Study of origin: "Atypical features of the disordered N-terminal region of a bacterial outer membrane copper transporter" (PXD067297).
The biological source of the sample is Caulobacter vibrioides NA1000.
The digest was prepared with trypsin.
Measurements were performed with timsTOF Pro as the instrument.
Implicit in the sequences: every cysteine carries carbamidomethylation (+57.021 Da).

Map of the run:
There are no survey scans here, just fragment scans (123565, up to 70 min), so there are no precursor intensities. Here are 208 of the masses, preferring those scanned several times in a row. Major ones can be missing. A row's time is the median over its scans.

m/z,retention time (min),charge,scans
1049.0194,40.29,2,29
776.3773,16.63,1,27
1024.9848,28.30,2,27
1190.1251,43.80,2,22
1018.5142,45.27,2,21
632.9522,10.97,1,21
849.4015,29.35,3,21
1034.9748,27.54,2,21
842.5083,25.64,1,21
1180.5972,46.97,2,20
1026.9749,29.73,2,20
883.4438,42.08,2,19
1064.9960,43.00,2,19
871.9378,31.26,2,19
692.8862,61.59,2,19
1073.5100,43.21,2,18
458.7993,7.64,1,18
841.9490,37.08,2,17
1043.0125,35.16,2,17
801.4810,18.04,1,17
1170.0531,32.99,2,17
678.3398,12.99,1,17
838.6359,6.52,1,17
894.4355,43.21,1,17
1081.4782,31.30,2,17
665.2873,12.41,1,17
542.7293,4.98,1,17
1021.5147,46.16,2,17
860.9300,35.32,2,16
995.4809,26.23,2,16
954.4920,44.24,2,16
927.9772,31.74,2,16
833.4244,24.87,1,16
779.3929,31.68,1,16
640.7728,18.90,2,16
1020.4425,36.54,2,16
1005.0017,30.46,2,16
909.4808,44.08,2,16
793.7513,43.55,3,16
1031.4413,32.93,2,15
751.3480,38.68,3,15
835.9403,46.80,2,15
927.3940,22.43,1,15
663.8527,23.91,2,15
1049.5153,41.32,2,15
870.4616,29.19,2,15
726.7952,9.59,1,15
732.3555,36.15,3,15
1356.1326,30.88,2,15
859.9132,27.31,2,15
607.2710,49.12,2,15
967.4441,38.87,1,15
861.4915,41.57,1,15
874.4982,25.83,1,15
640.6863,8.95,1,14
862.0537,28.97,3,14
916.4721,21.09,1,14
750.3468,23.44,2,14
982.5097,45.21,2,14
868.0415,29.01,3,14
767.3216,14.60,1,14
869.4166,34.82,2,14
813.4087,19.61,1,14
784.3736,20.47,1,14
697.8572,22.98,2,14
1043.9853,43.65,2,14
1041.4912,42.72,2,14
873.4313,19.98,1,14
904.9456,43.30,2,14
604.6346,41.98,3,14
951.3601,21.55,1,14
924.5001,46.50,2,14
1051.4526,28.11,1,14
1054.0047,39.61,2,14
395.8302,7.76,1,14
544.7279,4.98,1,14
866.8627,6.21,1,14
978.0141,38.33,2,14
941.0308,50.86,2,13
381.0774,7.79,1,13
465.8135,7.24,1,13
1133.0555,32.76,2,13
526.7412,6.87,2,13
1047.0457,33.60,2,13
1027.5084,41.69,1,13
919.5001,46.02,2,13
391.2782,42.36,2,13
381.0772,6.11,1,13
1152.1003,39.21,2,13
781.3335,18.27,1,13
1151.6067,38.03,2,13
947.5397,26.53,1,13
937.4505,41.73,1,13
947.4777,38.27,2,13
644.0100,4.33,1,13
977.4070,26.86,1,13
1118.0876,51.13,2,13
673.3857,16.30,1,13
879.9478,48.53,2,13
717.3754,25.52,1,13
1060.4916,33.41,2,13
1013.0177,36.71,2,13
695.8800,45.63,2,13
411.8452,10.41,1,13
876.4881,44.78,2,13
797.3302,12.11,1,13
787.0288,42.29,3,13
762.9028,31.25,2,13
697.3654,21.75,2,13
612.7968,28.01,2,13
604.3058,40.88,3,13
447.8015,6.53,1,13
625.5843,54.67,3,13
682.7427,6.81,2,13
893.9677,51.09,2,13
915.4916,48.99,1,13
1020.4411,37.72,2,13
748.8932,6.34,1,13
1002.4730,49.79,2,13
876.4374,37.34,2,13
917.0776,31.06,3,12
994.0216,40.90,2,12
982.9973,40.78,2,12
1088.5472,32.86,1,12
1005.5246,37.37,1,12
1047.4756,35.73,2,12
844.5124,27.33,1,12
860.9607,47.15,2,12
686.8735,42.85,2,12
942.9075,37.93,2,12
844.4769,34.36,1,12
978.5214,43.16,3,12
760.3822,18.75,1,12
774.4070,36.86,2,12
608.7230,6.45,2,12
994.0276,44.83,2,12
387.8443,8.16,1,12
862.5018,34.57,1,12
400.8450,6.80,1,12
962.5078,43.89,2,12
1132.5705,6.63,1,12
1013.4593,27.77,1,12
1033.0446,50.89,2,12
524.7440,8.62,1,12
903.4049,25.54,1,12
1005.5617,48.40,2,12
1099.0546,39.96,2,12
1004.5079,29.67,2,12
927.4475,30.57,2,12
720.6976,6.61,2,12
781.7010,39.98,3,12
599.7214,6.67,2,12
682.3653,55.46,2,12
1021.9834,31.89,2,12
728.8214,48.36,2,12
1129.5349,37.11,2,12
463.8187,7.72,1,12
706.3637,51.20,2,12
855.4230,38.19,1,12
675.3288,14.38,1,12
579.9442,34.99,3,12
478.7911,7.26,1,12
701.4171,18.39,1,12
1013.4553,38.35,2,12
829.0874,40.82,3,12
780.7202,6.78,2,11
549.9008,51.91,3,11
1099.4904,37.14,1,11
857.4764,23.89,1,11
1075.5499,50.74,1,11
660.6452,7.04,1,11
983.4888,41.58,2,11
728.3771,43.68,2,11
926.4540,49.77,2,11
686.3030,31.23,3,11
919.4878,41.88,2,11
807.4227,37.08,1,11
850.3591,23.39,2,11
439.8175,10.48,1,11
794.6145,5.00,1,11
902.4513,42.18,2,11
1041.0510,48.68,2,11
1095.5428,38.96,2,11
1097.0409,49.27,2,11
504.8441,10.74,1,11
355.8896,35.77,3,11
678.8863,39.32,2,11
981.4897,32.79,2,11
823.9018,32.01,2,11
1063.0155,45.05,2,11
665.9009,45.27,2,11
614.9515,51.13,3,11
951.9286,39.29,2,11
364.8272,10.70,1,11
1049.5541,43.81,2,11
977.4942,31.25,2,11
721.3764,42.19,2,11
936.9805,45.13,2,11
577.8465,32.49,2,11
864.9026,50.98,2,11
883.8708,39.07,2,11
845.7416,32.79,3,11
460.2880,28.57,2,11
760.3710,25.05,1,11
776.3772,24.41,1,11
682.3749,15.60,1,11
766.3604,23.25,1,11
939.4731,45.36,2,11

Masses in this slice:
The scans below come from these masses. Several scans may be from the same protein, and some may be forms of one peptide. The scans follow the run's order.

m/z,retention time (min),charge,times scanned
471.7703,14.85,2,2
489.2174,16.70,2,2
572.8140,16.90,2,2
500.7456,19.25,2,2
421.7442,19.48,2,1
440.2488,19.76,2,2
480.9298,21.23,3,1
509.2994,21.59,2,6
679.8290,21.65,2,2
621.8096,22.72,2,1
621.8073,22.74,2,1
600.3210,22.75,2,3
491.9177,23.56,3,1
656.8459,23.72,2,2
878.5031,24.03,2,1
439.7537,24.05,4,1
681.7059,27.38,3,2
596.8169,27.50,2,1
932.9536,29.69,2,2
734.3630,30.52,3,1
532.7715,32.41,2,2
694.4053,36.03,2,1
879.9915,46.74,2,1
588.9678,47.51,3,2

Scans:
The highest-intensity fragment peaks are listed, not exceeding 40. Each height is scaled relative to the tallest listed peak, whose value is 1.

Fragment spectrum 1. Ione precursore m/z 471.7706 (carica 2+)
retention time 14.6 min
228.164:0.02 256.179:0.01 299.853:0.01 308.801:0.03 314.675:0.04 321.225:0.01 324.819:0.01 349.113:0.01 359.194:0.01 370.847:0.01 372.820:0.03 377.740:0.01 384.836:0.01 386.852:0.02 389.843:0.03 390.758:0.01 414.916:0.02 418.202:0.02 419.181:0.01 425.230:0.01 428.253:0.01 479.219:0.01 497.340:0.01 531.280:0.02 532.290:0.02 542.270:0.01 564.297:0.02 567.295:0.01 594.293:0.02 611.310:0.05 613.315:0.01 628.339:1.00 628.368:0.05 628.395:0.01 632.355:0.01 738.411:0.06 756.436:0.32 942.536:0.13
Fragment ions:
| m/z | ion |
|---|---|
| 418.202 | y3 +NER |
| 531.280 | y4 +L |
| 628.339 | y5 +P |
| 314.675 | y5++ |
| 756.436 | y6 +K |
| 428.253 | y7++ +V |
| 611.310 | y5-NH3 |
| 942.536 | prec |
Putative peptide: SVKPLNER
Chance of being right: 0.99
Not ruled out: -

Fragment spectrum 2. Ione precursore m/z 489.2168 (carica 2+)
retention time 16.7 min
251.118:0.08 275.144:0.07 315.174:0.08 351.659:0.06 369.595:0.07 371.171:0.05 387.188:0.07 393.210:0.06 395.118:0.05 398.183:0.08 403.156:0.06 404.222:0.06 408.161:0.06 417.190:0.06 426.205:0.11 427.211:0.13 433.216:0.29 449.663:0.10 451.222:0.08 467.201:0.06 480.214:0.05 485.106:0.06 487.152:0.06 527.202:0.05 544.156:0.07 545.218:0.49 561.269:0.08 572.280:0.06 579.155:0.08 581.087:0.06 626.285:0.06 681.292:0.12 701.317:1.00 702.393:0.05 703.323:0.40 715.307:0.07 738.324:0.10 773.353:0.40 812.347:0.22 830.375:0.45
Fragment ions:
| m/z | ion |
|---|---|
| 545.218 | y6 |
| 701.317 | y7 +R |
| 433.216 | b3 +FER |
| 351.659 | b6++ +PGD |
| 773.353 | b7 +A |
| 830.375 | b8 +G |
| 527.202 | y6-H2O |
| 812.347 | y8-H2O |
| 480.214 | prec-H2O++ |
| 426.205 | internal RPGD |
Putative peptide: FERPGDAGE
Chance of being right: 0.98
Not ruled out: -

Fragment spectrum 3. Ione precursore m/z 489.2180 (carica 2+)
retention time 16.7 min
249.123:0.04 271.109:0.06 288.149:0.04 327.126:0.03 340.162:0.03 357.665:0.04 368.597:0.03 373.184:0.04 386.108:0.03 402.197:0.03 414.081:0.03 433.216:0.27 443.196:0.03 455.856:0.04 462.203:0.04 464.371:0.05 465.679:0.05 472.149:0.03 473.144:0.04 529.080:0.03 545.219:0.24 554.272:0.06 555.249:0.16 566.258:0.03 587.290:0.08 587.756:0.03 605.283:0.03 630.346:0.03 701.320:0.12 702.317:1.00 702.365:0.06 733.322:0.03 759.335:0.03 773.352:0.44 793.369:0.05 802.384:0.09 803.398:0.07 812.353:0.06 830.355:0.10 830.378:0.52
The same precursor as scan 2 and at about the same time. Recurring here: scan 2's b3, b7, b8, y6 and y7.
Fragment ions:
| m/z | ion |
|---|---|
| 545.219 | y6 |
| 701.320 | y7 +R |
| 830.355 | y8 +E |
| 433.216 | b3 +FER |
| 587.290 | b5 +PG |
| 702.317 | b6 +D |
| 773.352 | b7 +A |
| 830.378 | b8 +G |
| 812.353 | b8-H2O |
| 249.123 | a2 |
| 802.384 | a8 |
Putative peptide: FERPGDAGE
Chance of being right: 0.99
Not ruled out: -

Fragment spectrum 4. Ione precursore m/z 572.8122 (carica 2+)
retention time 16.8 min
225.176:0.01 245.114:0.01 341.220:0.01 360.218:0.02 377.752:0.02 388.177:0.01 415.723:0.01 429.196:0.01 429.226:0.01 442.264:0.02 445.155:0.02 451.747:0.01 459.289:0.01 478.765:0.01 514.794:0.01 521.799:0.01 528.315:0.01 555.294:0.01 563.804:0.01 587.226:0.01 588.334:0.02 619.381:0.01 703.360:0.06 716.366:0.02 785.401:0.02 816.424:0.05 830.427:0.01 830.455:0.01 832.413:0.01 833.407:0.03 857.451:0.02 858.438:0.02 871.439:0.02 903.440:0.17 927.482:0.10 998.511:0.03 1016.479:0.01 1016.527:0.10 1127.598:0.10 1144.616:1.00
Fragment ions:
| m/z | ion |
|---|---|
| 360.218 | y4 |
| 459.289 | y5 +V |
| 588.334 | y6 +Q(deam) |
| 703.360 | y7 +D |
| 832.413 | y8 +E |
| 903.440 | y9 +A |
| 1016.527 | y10 +L |
| 442.264 | b4 |
| 785.401 | b7 +DQ(deam)V |
| 927.482 | b9 +AA |
| 998.511 | b10 +A |
| 563.804 | prec-H2O++ |
| 1144.616 | prec |
| 429.196 | internal LAED |
| 445.155 | internal AEDQ(deam) |
Putative peptide: KLAEDQ(deam)VAAAK
Chance of being right: 0.99
Not ruled out: -

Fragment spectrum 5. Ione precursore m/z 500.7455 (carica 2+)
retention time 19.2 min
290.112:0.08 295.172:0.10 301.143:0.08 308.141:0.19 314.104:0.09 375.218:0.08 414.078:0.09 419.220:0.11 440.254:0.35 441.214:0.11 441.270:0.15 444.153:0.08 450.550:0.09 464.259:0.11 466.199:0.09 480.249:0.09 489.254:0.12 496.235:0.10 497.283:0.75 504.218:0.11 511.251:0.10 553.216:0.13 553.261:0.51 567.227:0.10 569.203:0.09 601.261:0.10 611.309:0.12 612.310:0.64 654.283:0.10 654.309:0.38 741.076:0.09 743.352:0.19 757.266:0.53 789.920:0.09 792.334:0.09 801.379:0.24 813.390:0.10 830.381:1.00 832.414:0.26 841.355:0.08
Fragment ions:
| m/z | ion |
|---|---|
| 497.283 | y5 |
| 612.310 | y6 +D |
| 743.352 | y7 +M |
| 830.381 | y8 +S |
Putative peptide: AVSMDGPPAR
Chance of being right: 0.98
Not ruled out: -

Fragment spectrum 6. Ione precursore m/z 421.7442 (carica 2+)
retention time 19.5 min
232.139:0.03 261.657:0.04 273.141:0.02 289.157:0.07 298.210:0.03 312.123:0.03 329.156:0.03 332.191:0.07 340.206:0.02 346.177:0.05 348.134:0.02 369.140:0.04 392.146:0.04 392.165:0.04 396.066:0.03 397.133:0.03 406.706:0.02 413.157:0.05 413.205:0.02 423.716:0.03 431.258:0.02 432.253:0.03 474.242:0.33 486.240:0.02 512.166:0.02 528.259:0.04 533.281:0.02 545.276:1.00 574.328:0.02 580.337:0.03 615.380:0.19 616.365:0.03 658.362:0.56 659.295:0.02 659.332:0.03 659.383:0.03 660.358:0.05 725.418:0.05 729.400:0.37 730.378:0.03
Fragment ions:
| m/z | ion |
|---|---|
| 232.139 | y2 +GR |
| 346.177 | y3 +N |
| 474.242 | y5 +GA |
| 545.276 | y6 +A |
| 273.141 | y6++ |
| 658.362 | y7 +I |
| 729.400 | y8 +A |
| 298.210 | b3 +IAI |
| 329.156 | y3-NH3 |
| 528.259 | y6-NH3 |
Putative peptide: IAIAGANGR
Chance of being right: 0.99
Not ruled out: -

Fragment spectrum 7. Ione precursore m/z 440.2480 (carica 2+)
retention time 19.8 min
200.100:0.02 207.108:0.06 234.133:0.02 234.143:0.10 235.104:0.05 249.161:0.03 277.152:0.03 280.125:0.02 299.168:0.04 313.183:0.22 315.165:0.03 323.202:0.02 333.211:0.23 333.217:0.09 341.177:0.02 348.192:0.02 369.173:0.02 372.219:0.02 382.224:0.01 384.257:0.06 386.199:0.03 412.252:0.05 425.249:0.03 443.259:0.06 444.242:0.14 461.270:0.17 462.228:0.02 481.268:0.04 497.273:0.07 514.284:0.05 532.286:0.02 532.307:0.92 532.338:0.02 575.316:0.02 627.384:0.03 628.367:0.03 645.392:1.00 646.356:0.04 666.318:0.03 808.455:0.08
Fragment ions:
| m/z | ion |
|---|---|
| 234.143 | y2 +SK |
| 333.211 | y3 +V |
| 461.270 | y4 +Q |
| 532.307 | y5 +A |
| 645.392 | y6 +I |
| 323.202 | y6++ |
| 808.455 | y7 +Y |
| 235.104 | b2 +AY |
| 348.192 | b3 +I |
| 646.356 | b6 +AQV |
| 443.259 | y4-H2O |
| 444.242 | y4-NH3 |
| 627.384 | y6-H2O |
| 628.367 | y6-NH3 |
| 249.161 | internal YI-CO |
| 277.152 | internal YI |
| 299.168 | internal AQV |
| 313.183 | internal IAQ |
| 315.165 | internal QVS |
| 386.199 | internal AQVS |
| 412.252 | internal IAQV |
Putative peptide: AYIAQVSK
Chance of being right: 0.99
Not ruled out: -

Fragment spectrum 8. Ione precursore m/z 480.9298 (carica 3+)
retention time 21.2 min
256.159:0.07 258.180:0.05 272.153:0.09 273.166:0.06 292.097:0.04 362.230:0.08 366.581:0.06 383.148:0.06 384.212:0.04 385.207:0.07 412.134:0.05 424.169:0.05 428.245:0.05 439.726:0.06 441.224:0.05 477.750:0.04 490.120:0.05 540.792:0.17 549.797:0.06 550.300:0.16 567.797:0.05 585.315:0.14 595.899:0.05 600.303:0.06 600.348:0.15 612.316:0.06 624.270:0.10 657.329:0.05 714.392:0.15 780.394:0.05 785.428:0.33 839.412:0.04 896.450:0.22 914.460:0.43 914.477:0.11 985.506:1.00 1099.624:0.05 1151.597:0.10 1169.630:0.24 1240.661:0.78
Fragment ions:
| m/z | ion |
|---|---|
| 600.348 | y5 |
| 714.392 | y6 +N |
| 785.428 | y7 +A |
| 914.477 | y8 +E |
| 985.506 | y9 +A |
| 549.797 | y10++ +L |
| 1169.630 | y11 +A |
| 585.315 | y11++ |
| 1240.661 | y12 +A |
| 258.180 | y2-NH3 |
| 384.212 | y7-H2O++ |
| 896.450 | y8-H2O |
| 540.792 | y10-H2O++ |
| 612.316 | y12-NH3++ |
| 385.207 | internal ALAE |
Putative peptide: SLAALAEANTHSKK
Chance of being right: 0.99
Not ruled out: -

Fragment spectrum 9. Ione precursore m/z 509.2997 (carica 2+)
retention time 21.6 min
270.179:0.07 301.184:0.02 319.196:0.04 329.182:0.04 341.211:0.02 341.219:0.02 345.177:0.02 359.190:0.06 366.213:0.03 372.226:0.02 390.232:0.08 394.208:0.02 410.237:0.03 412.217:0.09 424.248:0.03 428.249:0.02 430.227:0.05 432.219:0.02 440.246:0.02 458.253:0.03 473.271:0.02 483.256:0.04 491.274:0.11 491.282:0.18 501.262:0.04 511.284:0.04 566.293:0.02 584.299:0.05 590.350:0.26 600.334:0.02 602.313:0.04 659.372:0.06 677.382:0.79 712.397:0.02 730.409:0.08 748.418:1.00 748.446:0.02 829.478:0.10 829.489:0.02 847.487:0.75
Fragment ions:
| m/z | ion |
|---|---|
| 319.196 | y3 +ATK |
| 390.232 | y4 +A |
| 491.282 | y5 +T |
| 590.350 | y6 +V |
| 677.382 | y7 +S |
| 748.418 | y8 +A |
| 847.487 | y9 +V |
| 424.248 | y9++ |
| 270.179 | b3 +AVV |
| 341.219 | b4 +A |
| 428.249 | b5 +S |
| 301.184 | y3-H2O |
| 372.226 | y4-H2O |
| 473.271 | y5-H2O |
| 659.372 | y7-H2O |
| 730.409 | y8-H2O |
| 829.478 | y9-H2O |
| 410.237 | b5-H2O |
| 345.177 | internal TAAT |
| 359.190 | internal ASVT |
Putative peptide: AVVASVTAATK
Chance of being right: 0.99
Not ruled out: -

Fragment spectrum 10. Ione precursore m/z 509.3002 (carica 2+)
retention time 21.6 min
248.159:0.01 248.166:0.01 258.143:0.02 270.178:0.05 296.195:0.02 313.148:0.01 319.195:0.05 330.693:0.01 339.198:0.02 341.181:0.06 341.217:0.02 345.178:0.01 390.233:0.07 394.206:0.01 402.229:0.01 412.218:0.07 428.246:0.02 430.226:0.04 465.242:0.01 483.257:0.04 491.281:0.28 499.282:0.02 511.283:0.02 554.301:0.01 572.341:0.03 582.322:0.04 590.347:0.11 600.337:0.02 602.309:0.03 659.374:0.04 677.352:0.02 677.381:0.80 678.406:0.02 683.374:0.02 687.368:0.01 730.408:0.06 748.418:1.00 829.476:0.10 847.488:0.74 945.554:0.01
The same precursor as scan 9 and at about the same time. The peaks in common include that scan's b5, y3, y4, y5, y6, y7, y8 and y9.
Fragment ions:
| m/z | ion |
|---|---|
| 248.159 | y2 +TK |
| 319.195 | y3 +A |
| 390.233 | y4 +A |
| 491.281 | y5 +T |
| 590.347 | y6 +V |
| 677.381 | y7 +S |
| 339.198 | y7++ |
| 748.418 | y8 +A |
| 847.488 | y9 +V |
| 270.178 | b3 +AVV |
| 341.217 | b4 +A |
| 428.246 | b5 +S |
| 572.341 | y6-H2O |
| 659.374 | y7-H2O |
| 730.408 | y8-H2O |
| 829.476 | y9-H2O |
| 258.143 | internal VAS |
| 345.178 | internal TAAT |
Putative peptide: AVVASVTAATK
Chance of being right: 0.99
Not ruled out: -

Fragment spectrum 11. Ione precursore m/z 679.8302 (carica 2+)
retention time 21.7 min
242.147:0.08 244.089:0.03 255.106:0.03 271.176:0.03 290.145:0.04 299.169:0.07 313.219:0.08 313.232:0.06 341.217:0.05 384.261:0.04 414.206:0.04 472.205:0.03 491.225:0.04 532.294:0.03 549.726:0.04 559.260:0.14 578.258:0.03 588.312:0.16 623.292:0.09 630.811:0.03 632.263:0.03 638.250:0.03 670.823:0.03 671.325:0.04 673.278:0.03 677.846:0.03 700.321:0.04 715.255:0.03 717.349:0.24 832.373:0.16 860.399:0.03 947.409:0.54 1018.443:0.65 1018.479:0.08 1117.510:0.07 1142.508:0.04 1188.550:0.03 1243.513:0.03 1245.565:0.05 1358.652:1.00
Fragment ions:
| m/z | ion |
|---|---|
| 290.145 | y2 +DR |
| 588.312 | y5 +GQI |
| 717.349 | y6 +E |
| 832.373 | y7 +D |
| 947.409 | y8 +D |
| 1018.443 | y9 +A |
| 1117.510 | y10 +V |
| 559.260 | y10++ |
| 1188.550 | y11 +A |
| 1245.565 | y12 +G |
| 623.292 | y12++ |
| 242.147 | b3 +IGA |
| 341.217 | b4 +V |
| 700.321 | y6-NH3 |
| 670.823 | prec-H2O++ |
| 671.325 | prec-NH3++ |
| 1358.652 | prec |
| 299.169 | internal GQI |
Putative peptide: IGAVADDEGQIDR
Chance of being right: 0.99
Not ruled out: -

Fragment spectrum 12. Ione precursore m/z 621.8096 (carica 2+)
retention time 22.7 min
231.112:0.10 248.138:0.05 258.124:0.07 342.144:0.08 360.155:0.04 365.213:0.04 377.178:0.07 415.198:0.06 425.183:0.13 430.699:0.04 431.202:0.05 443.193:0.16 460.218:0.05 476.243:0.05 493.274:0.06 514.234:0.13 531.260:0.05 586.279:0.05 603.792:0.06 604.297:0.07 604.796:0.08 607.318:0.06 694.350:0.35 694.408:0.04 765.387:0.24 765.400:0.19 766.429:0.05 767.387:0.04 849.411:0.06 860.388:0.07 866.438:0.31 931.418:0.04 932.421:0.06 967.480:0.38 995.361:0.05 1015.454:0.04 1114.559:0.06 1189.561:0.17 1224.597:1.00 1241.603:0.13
Fragment ions:
| m/z | ion |
|---|---|
| 365.213 | y3 +AFK |
| 493.274 | y4 +Q |
| 607.318 | y5 +N |
| 694.350 | y6 +S |
| 765.387 | y7 +A |
| 866.438 | y8 +T |
| 967.480 | y9 +T |
| 1114.559 | y10 +F |
| 377.178 | b3 +QFT |
| 476.243 | y4-NH3 |
| 849.411 | y8-NH3 |
| 258.124 | b2-H2O |
| 360.155 | b3-NH3 |
| 460.218 | b4-H2O |
| 531.260 | b5-H2O |
| 860.388 | b8-H2O |
| 931.418 | b9-H2O |
| 932.421 | b9-NH3 |
| 248.138 | a2 |
Putative peptide: QFTTASNQAFK
Chance of being right: 0.99
Not ruled out: -

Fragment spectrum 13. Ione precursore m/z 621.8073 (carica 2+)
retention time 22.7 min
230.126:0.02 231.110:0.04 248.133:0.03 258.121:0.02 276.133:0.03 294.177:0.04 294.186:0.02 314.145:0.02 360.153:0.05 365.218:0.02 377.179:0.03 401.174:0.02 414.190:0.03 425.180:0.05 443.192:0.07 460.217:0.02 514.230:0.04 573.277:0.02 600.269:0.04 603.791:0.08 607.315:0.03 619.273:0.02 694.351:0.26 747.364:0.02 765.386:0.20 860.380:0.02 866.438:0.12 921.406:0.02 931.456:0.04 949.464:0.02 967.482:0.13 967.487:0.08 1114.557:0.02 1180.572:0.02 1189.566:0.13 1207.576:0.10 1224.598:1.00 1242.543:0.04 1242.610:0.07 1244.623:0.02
Same precursor as scan 12 and at about the same time. Shared peaks include scan 12's b3, y3, y5, y6, y7, y8, y9 and y10.
Fragment ions:
| m/z | ion |
|---|---|
| 294.177 | y2 +FK |
| 365.218 | y3 +A |
| 607.315 | y5 +NQ |
| 694.351 | y6 +S |
| 765.386 | y7 +A |
| 866.438 | y8 +T |
| 967.482 | y9 +T |
| 1114.557 | y10 +F |
| 276.133 | b2 +QF |
| 377.179 | b3 +T |
| 747.364 | y7-H2O |
| 949.464 | y9-H2O |
| 258.121 | b2-H2O |
| 360.153 | b3-NH3 |
| 460.217 | b4-H2O |
| 619.273 | b6-NH3 |
| 860.380 | b8-H2O |
| 1242.610 | prec |
| 314.145 | internal NQA |
| 401.174 | internal ASNQ |
Putative peptide: QFTTASNQAFK
Chance of being right: 0.99
Not ruled out: -

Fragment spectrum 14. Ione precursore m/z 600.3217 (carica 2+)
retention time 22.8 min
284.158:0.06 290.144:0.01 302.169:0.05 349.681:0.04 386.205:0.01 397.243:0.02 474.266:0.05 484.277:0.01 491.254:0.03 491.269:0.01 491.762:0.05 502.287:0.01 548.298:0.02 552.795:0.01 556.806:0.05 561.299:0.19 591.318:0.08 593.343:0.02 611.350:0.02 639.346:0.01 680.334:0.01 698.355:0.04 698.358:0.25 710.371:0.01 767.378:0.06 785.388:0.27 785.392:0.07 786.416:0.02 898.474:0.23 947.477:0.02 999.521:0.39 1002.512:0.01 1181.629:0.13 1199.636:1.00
Fragment ions:
| m/z | ion |
|---|---|
| 290.144 | y2 +DR |
| 474.266 | y4 +AI |
| 561.299 | y5 +S |
| 698.358 | y6 +H |
| 349.681 | y6++ |
| 785.388 | y7 +S |
| 898.474 | y8 +L |
| 999.521 | y9 +T |
| 556.806 | y10++ +L |
| 302.169 | b3 +SLT |
| 502.287 | b5 +LS |
| 639.346 | b6 +H |
| 386.205 | y3-NH3 |
| 767.378 | y7-H2O |
| 491.254 | y9-H2O++ |
| 548.298 | y10-NH3++ |
| 284.158 | b3-H2O |
| 397.243 | b4-H2O |
| 484.277 | b5-H2O |
| 611.350 | a6 |
| 591.318 | prec-H2O++ |
| 1199.636 | prec |
Putative peptide: SLTLSHSAIDR
Chance of being right: 0.99
Not ruled out: -

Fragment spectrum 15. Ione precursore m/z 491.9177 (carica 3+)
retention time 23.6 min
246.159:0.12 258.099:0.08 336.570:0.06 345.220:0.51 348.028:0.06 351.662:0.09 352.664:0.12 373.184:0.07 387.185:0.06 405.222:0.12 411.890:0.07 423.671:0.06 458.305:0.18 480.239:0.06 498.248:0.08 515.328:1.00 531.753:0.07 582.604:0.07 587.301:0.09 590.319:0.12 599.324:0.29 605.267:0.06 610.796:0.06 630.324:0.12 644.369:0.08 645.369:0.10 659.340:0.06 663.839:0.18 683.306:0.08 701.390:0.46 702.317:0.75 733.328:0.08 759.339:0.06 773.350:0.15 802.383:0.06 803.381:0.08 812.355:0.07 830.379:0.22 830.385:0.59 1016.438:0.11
Against scan 3, the neutral mass is about 496.31 Da heavier. The peaks in common include that scan's b5, b6, b7 and b8.
Fragment ions:
| m/z | ion |
|---|---|
| 246.159 | y2 +AR |
| 345.220 | y3 +V |
| 458.305 | y4 +L |
| 515.328 | y5 +G |
| 644.369 | y6 +E |
| 701.390 | y7 +G |
| 599.324 | y12++ |
| 663.839 | y13++ +E |
| 587.301 | b5 |
| 702.317 | b6 +D |
| 351.662 | b6++ |
| 773.350 | b7 +A |
| 387.185 | b7++ |
| 830.379 | b8 +G |
| 1016.438 | b10 +EG |
| 590.319 | y12-H2O++ |
| 812.355 | b8-H2O |
| 405.222 | a3 |
| 802.383 | a8 |
Putative peptide: FERPGDAGEGLVAR
Chance of being right: 0.99
Not ruled out: -

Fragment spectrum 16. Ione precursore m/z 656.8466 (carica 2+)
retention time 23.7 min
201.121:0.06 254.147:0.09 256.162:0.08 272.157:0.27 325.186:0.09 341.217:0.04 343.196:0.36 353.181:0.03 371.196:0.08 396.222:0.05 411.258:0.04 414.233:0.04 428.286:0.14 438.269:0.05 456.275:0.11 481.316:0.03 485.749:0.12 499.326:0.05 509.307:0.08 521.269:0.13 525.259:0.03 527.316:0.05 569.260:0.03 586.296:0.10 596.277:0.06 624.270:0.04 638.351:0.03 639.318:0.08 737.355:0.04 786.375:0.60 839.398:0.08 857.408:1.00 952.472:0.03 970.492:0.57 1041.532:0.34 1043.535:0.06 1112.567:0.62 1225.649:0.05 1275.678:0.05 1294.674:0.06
Relative to scan 8, the neutral mass is about 128.09 Da lighter. Moved by the same mass, divided by the ion's charge: that scan's y6 to 586.296 (y5 here), y8 to 786.375 (y7 here), y9 to 857.408 (y8 here), y10++ to 485.749 (y9++ here), y11 to 1041.532 (y10 here).
Fragment ions:
| m/z | ion |
|---|---|
| 586.296 | y5 |
| 786.375 | y7 +EA |
| 857.408 | y8 +A |
| 970.492 | y9 +L |
| 485.749 | y9++ |
| 1041.532 | y10 +A |
| 521.269 | y10++ |
| 1112.567 | y11 +A |
| 1225.649 | y12 +L |
| 201.121 | b2 +SL |
| 272.157 | b3 +A |
| 343.196 | b4 +A |
| 456.275 | b5 +L |
| 527.316 | b6 +A |
| 569.260 | y5-NH3 |
| 639.318 | y6-H2O |
| 839.398 | y8-H2O |
| 952.472 | y9-H2O |
| 254.147 | b3-H2O |
| 325.186 | b4-H2O |
| 438.269 | b5-H2O |
| 509.307 | b6-H2O |
| 638.351 | b7-H2O |
| 428.286 | a5 |
Putative peptide: SLAALAEANTHSK
Chance of being right: 0.99
Not ruled out: -

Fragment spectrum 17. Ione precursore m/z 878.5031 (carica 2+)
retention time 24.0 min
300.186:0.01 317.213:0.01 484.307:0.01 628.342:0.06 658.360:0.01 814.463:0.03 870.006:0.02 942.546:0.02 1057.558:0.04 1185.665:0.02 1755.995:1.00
Fragment ions:
| m/z | ion |
|---|---|
| 628.342 | y5 |
| 942.546 | y8 +SVK |
| 1057.558 | y9 +D |
| 1185.665 | y10 +K |
| 814.463 | b8 |
| 870.006 | prec-NH3++ |
| 1755.995 | prec |
Putative peptide: IVSASIKDSVKPLNER
Chance of being right: 0.90
Not ruled out: -

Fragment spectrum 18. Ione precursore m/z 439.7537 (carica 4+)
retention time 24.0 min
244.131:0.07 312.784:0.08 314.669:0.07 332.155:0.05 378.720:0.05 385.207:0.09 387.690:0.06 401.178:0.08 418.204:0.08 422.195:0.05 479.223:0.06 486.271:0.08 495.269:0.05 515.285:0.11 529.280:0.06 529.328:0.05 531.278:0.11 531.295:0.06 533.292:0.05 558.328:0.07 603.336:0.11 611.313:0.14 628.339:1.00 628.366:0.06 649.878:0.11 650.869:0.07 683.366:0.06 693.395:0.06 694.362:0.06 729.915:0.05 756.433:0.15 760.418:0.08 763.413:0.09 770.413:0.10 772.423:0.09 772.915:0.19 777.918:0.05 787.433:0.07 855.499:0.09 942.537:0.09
Relative to scan 1, this peptide measures about 813.46 Da heavier. Shared peaks include that scan's y3, y5, y5++ and y6.
Fragment ions:
| m/z | ion |
|---|---|
| 418.204 | y3 +NER |
| 531.295 | y4 +L |
| 628.339 | y5 +P |
| 314.669 | y5++ |
| 756.433 | y6 +K |
| 378.720 | y6++ |
| 855.499 | y7 +V |
| 942.537 | y8 +S |
| 529.280 | y9++ +D |
| 649.878 | y11++ +IK |
| 693.395 | y12++ +S |
| 486.271 | y13+++ +A |
| 772.423 | y14++ +S |
| 515.285 | y14+++ |
| 401.178 | y3-NH3 |
| 611.313 | y5-NH3 |
| 763.413 | y14-H2O++ |
Putative peptide: IVSASIKDSVKPLNER
Chance of being right: 0.99
Not ruled out: -

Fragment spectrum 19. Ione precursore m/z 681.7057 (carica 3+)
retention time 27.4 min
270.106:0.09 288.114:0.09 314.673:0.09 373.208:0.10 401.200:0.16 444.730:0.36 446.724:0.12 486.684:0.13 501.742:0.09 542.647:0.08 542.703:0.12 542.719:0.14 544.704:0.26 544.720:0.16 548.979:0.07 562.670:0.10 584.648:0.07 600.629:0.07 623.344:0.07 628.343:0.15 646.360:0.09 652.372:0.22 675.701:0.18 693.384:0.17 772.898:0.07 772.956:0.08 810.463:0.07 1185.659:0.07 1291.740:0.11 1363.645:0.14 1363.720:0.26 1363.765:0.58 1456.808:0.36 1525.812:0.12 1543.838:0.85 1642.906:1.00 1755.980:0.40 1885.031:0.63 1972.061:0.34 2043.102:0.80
Against scan 18, the neutral mass is about 287.11 Da heavier. Recurring here: that scan's y5, y5++ and y12++.
Fragment ions:
| m/z | ion |
|---|---|
| 628.343 | y5 |
| 314.673 | y5++ |
| 1185.659 | y10 |
| 693.384 | y12++ +SI |
| 1456.808 | y13 +A |
| 1543.838 | y14 +S |
| 1642.906 | y15 +V |
| 1755.980 | y16 +I |
| 1885.031 | y17 +E |
| 1972.061 | y18 +S |
| 288.114 | b3 +ASE |
| 401.200 | b4 +I |
| 1525.812 | y14-H2O |
| 270.106 | b3-H2O |
| 373.208 | a4 |
| 675.701 | prec-H2O+++ |
| 2043.102 | prec |
Putative peptide: ASEIVSASIKDSVKPLNER
Chance of being right: 0.99
Not ruled out: -

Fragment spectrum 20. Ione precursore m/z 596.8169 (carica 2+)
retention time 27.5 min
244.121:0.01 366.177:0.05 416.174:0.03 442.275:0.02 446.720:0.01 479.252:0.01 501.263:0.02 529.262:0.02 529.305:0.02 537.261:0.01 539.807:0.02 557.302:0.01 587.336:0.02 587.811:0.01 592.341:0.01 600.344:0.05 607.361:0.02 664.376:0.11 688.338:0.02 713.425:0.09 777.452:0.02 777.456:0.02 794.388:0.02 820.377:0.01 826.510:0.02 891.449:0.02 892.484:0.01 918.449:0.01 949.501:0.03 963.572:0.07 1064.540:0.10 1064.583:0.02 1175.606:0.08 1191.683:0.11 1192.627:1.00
Fragment ions:
| m/z | ion |
|---|---|
| 607.361 | y5 |
| 664.376 | y6 +G |
| 777.456 | y7 +I |
| 892.484 | y8 +D |
| 949.501 | y9 +G |
| 1064.540 | y10 +D |
| 416.174 | b4 |
| 529.262 | b5 +I |
| 820.377 | b8 +GFS |
| 442.275 | y4-H2O |
| 501.263 | a5 |
| 587.811 | prec-H2O++ |
| 1192.627 | prec |
Putative peptide: KDGDIGFSVVR
Chance of being right: 0.99
Not ruled out: -

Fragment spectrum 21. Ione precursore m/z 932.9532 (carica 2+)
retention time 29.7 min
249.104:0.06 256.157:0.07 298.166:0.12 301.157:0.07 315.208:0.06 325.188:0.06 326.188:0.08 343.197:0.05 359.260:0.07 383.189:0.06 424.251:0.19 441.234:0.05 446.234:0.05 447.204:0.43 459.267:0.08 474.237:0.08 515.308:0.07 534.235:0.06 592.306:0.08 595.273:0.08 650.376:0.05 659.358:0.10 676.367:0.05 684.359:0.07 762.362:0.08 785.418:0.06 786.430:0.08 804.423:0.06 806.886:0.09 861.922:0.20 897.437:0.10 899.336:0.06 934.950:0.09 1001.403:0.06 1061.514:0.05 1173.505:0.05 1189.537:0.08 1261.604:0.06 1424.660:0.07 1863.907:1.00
Fragment ions:
| m/z | ion |
|---|---|
| 359.260 | y3 +VIK |
| 1189.537 | y10 |
| 595.273 | y10++ |
| 861.922 | y15++ |
| 897.437 | y16++ +A |
| 343.197 | b4 |
| 676.367 | b7 +VYA |
| 804.423 | b8 +Q |
| 325.188 | b4-H2O |
| 424.251 | b5-H2O |
| 786.430 | b8-H2O |
Putative peptide: AAISVYAQGDDYHDVIK
Chance of being right: 0.90
Not ruled out: -

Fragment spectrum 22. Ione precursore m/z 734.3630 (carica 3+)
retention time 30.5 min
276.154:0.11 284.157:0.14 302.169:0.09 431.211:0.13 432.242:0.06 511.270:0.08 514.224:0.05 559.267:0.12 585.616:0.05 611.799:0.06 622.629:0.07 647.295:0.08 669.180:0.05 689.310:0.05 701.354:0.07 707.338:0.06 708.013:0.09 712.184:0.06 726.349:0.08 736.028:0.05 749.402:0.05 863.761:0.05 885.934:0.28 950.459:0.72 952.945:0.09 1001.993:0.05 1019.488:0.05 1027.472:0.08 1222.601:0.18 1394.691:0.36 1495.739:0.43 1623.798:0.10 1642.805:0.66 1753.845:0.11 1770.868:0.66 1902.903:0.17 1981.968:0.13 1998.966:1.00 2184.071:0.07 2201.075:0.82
Fragment ions:
| m/z | ion |
|---|---|
| 276.154 | y2 +EK |
| 432.242 | y4 +GV |
| 511.270 | y9++ |
| 1222.601 | y11 +SN |
| 611.799 | y11++ |
| 1394.691 | y13 +TA |
| 1495.739 | y14 +T |
| 1642.805 | y15 +F |
| 1770.868 | y16 +Q |
| 885.934 | y16++ |
| 950.459 | y17++ +E |
| 1998.966 | y18 +V |
| 302.169 | b3 +TTV |
| 431.211 | b4 +E |
| 559.267 | b5 +Q |
| 1753.845 | y16-NH3 |
| 1981.968 | y18-NH3 |
| 284.157 | b3-H2O |
| 689.310 | b6-NH3 |
| 1019.488 | b19-NH3++ |
| 2201.075 | prec |
Putative peptide: TTVEQFTTASNQAFKDGVEK
Chance of being right: 0.99
Not ruled out: -

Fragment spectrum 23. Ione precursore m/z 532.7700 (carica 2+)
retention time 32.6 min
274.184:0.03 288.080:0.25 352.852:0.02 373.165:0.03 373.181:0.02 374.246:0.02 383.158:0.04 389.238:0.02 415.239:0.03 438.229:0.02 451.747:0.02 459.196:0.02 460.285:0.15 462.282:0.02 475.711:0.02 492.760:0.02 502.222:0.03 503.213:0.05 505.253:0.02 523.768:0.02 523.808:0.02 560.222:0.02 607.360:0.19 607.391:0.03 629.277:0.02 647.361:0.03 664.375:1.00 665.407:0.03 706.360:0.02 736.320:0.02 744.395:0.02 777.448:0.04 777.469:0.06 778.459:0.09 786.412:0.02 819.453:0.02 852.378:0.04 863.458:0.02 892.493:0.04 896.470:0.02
Relative to scan 20, this peptide measures about 128.09 Da lighter. The peaks in common include scan 20's y5, y6, y7 and y8. Shifted by that mass: scan 20's b4 to 288.080 (b3 here).
Fragment ions:
| m/z | ion |
|---|---|
| 274.184 | y2 +VR |
| 460.285 | y4 +SV |
| 607.360 | y5 +F |
| 664.375 | y6 +G |
| 777.469 | y7 +I |
| 389.238 | y7++ |
| 892.493 | y8 +D |
| 288.080 | b3 +DGD |
| 647.361 | y6-NH3 |
| 438.229 | y8-NH3++ |
| 383.158 | b4-H2O |
| 523.768 | prec-H2O++ |
Putative peptide: DGDIGFSVVR
Chance of being right: 0.99
Not ruled out: -

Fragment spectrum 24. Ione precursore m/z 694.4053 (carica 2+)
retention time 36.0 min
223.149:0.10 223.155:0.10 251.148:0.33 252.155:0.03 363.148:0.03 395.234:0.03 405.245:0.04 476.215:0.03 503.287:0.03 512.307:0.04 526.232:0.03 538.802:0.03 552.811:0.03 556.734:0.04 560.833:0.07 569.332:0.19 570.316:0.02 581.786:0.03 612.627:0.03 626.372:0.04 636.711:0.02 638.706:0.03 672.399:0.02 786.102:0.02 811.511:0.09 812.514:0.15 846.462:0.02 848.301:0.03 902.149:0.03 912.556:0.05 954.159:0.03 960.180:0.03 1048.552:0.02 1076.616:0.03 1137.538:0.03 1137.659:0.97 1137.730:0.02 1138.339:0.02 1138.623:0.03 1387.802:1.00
Fragment ions: none
Putative peptide: unassigned

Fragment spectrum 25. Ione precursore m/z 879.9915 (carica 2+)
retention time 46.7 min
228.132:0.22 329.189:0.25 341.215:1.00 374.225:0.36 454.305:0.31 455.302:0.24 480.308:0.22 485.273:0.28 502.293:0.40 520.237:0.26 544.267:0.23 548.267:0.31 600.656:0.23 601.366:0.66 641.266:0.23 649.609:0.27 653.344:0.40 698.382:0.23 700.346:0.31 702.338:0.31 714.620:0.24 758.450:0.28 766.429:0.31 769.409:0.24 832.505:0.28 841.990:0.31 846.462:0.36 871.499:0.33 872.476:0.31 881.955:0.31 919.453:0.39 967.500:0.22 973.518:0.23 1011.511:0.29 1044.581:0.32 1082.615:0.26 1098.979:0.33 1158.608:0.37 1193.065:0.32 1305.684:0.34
Fragment ions:
| m/z | ion |
|---|---|
| 502.293 | y4 |
| 973.518 | y9 |
| 1044.581 | y10 +A |
| 1305.684 | y12 +FN |
| 653.344 | y12++ |
| 766.429 | y14++ +IL |
| 228.132 | b2 +LN |
| 341.215 | b3 +I |
| 454.305 | b4 +L |
| 601.366 | b5 +F |
| 1158.608 | b11 |
| 485.273 | y4-NH3 |
| 698.382 | b6-NH3 |
| 769.409 | b7-NH3 |
Putative peptide: LNILFNADTGVVQQVK
Chance of being right: 0.98
Not ruled out: -

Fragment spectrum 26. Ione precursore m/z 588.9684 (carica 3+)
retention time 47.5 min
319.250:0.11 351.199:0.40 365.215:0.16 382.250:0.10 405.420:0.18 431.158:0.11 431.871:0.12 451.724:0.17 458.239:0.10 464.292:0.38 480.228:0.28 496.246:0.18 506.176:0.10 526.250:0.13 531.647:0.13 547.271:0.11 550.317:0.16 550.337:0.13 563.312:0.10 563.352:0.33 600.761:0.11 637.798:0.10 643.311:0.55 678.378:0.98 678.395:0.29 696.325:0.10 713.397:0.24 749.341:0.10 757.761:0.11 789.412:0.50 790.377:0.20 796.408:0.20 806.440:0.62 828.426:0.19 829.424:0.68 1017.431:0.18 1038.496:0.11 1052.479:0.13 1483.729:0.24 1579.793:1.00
Fragment ions:
| m/z | ion |
|---|---|
| 351.199 | y3 +GFK |
| 464.292 | y4 +L |
| 563.352 | y5 +V |
| 678.378 | y6 +D |
| 806.440 | y7 +Q |
| 1579.793 | y14 |
| 550.337 | b6 |
| 713.397 | b7 +Y |
| 828.426 | b8 +D |
| 480.228 | b9++ +M |
| 789.412 | y7-NH3 |
| 365.215 | internal PPGL |
| 643.311 | internal PPGLYD |
Putative peptide: GKPPGLYDMQDVLGFK
Chance of being right: 0.99
Not ruled out: -

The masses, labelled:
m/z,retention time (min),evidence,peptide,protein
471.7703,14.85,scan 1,SVKPLNER,"PHB granule-associated protein, phasin2 (A0A0H3CBK2)"
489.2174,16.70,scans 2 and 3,FERPGDAGE,dapB
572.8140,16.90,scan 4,KLAEDQ(deam)VAAAK,"PHB granule-associated protein, phasin2 (A0A0H3CBK2)"
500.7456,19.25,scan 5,AVSMDGPPAR,Alanine racemase (A0A0H3CCM6)
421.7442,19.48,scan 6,IAIAGANGR,dapB
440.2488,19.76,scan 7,AYIAQVSK,"PHB granule-associated protein, phasin2 (A0A0H3CBK2)"
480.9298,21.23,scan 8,SLAALAEANTHSKK,"PHB granule-associated protein, phasin2 (A0A0H3CBK2)"
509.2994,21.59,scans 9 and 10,AVVASVTAATK,"PHB granule-associated protein, phasin2 (A0A0H3CBK2)"
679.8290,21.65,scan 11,IGAVADDEGQIDR,Alanine racemase (A0A0H3CCM6)
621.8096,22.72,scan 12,QFTTASNQAFK,"PHB granule-associated protein, phasin2 (A0A0H3CBK2)"
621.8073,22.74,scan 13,QFTTASNQAFK,"PHB granule-associated protein, phasin2 (A0A0H3CBK2)"
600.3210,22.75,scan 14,SLTLSHSAIDR,dapB
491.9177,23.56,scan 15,FERPGDAGEGLVAR,dapB
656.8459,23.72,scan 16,SLAALAEANTHSK,"PHB granule-associated protein, phasin2 (A0A0H3CBK2)"
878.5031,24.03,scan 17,IVSASIKDSVKPLNER,"PHB granule-associated protein, phasin2 (A0A0H3CBK2)"
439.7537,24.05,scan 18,IVSASIKDSVKPLNER,"PHB granule-associated protein, phasin2 (A0A0H3CBK2)"
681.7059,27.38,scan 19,ASEIVSASIKDSVKPLNER,"PHB granule-associated protein, phasin2 (A0A0H3CBK2)"
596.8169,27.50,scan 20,KDGDIGFSVVR,dapB
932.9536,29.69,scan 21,AAISVYAQGDDYHDVIK,queG
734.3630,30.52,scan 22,TTVEQFTTASNQAFKDGVEK,"PHB granule-associated protein, phasin2 (A0A0H3CBK2)"
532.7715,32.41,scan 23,DGDIGFSVVR,dapB
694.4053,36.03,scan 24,unknown,-
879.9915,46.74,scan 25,LNILFNADTGVVQQVK,"Peptidase inhibitor, I78 family (A0A0H3CA92)"
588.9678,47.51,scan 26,GKPPGLYDMQDVLGFK,dapB

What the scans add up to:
- Scans 1, 4, 7, 8, 9, 10, 12, 13, 16, 17, 18, 19 and 22: 10 peptides of PHB granule-associated protein, phasin2 (CCNA_02242, A0A0H3CBK2). These scans cover residues 9-42, 46-56, 71-81 and 106-132 of its 144 residues.
- Scans 2, 3, 6, 14, 15, 20, 23 and 26: 7 peptides of 4-hydroxy-tetrahydrodipicolinate reductase (dapB, Q9A2L1). These scans cover residues 7-15, 36-49, 187-197, 215-225 and 241-256 of its 257 residues.
- Scans 5 and 11: 2 peptides of Alanine racemase (CCNA_03204, A0A0H3CCM6). These scans cover residues 112-124 and 290-299 of its 402 residues.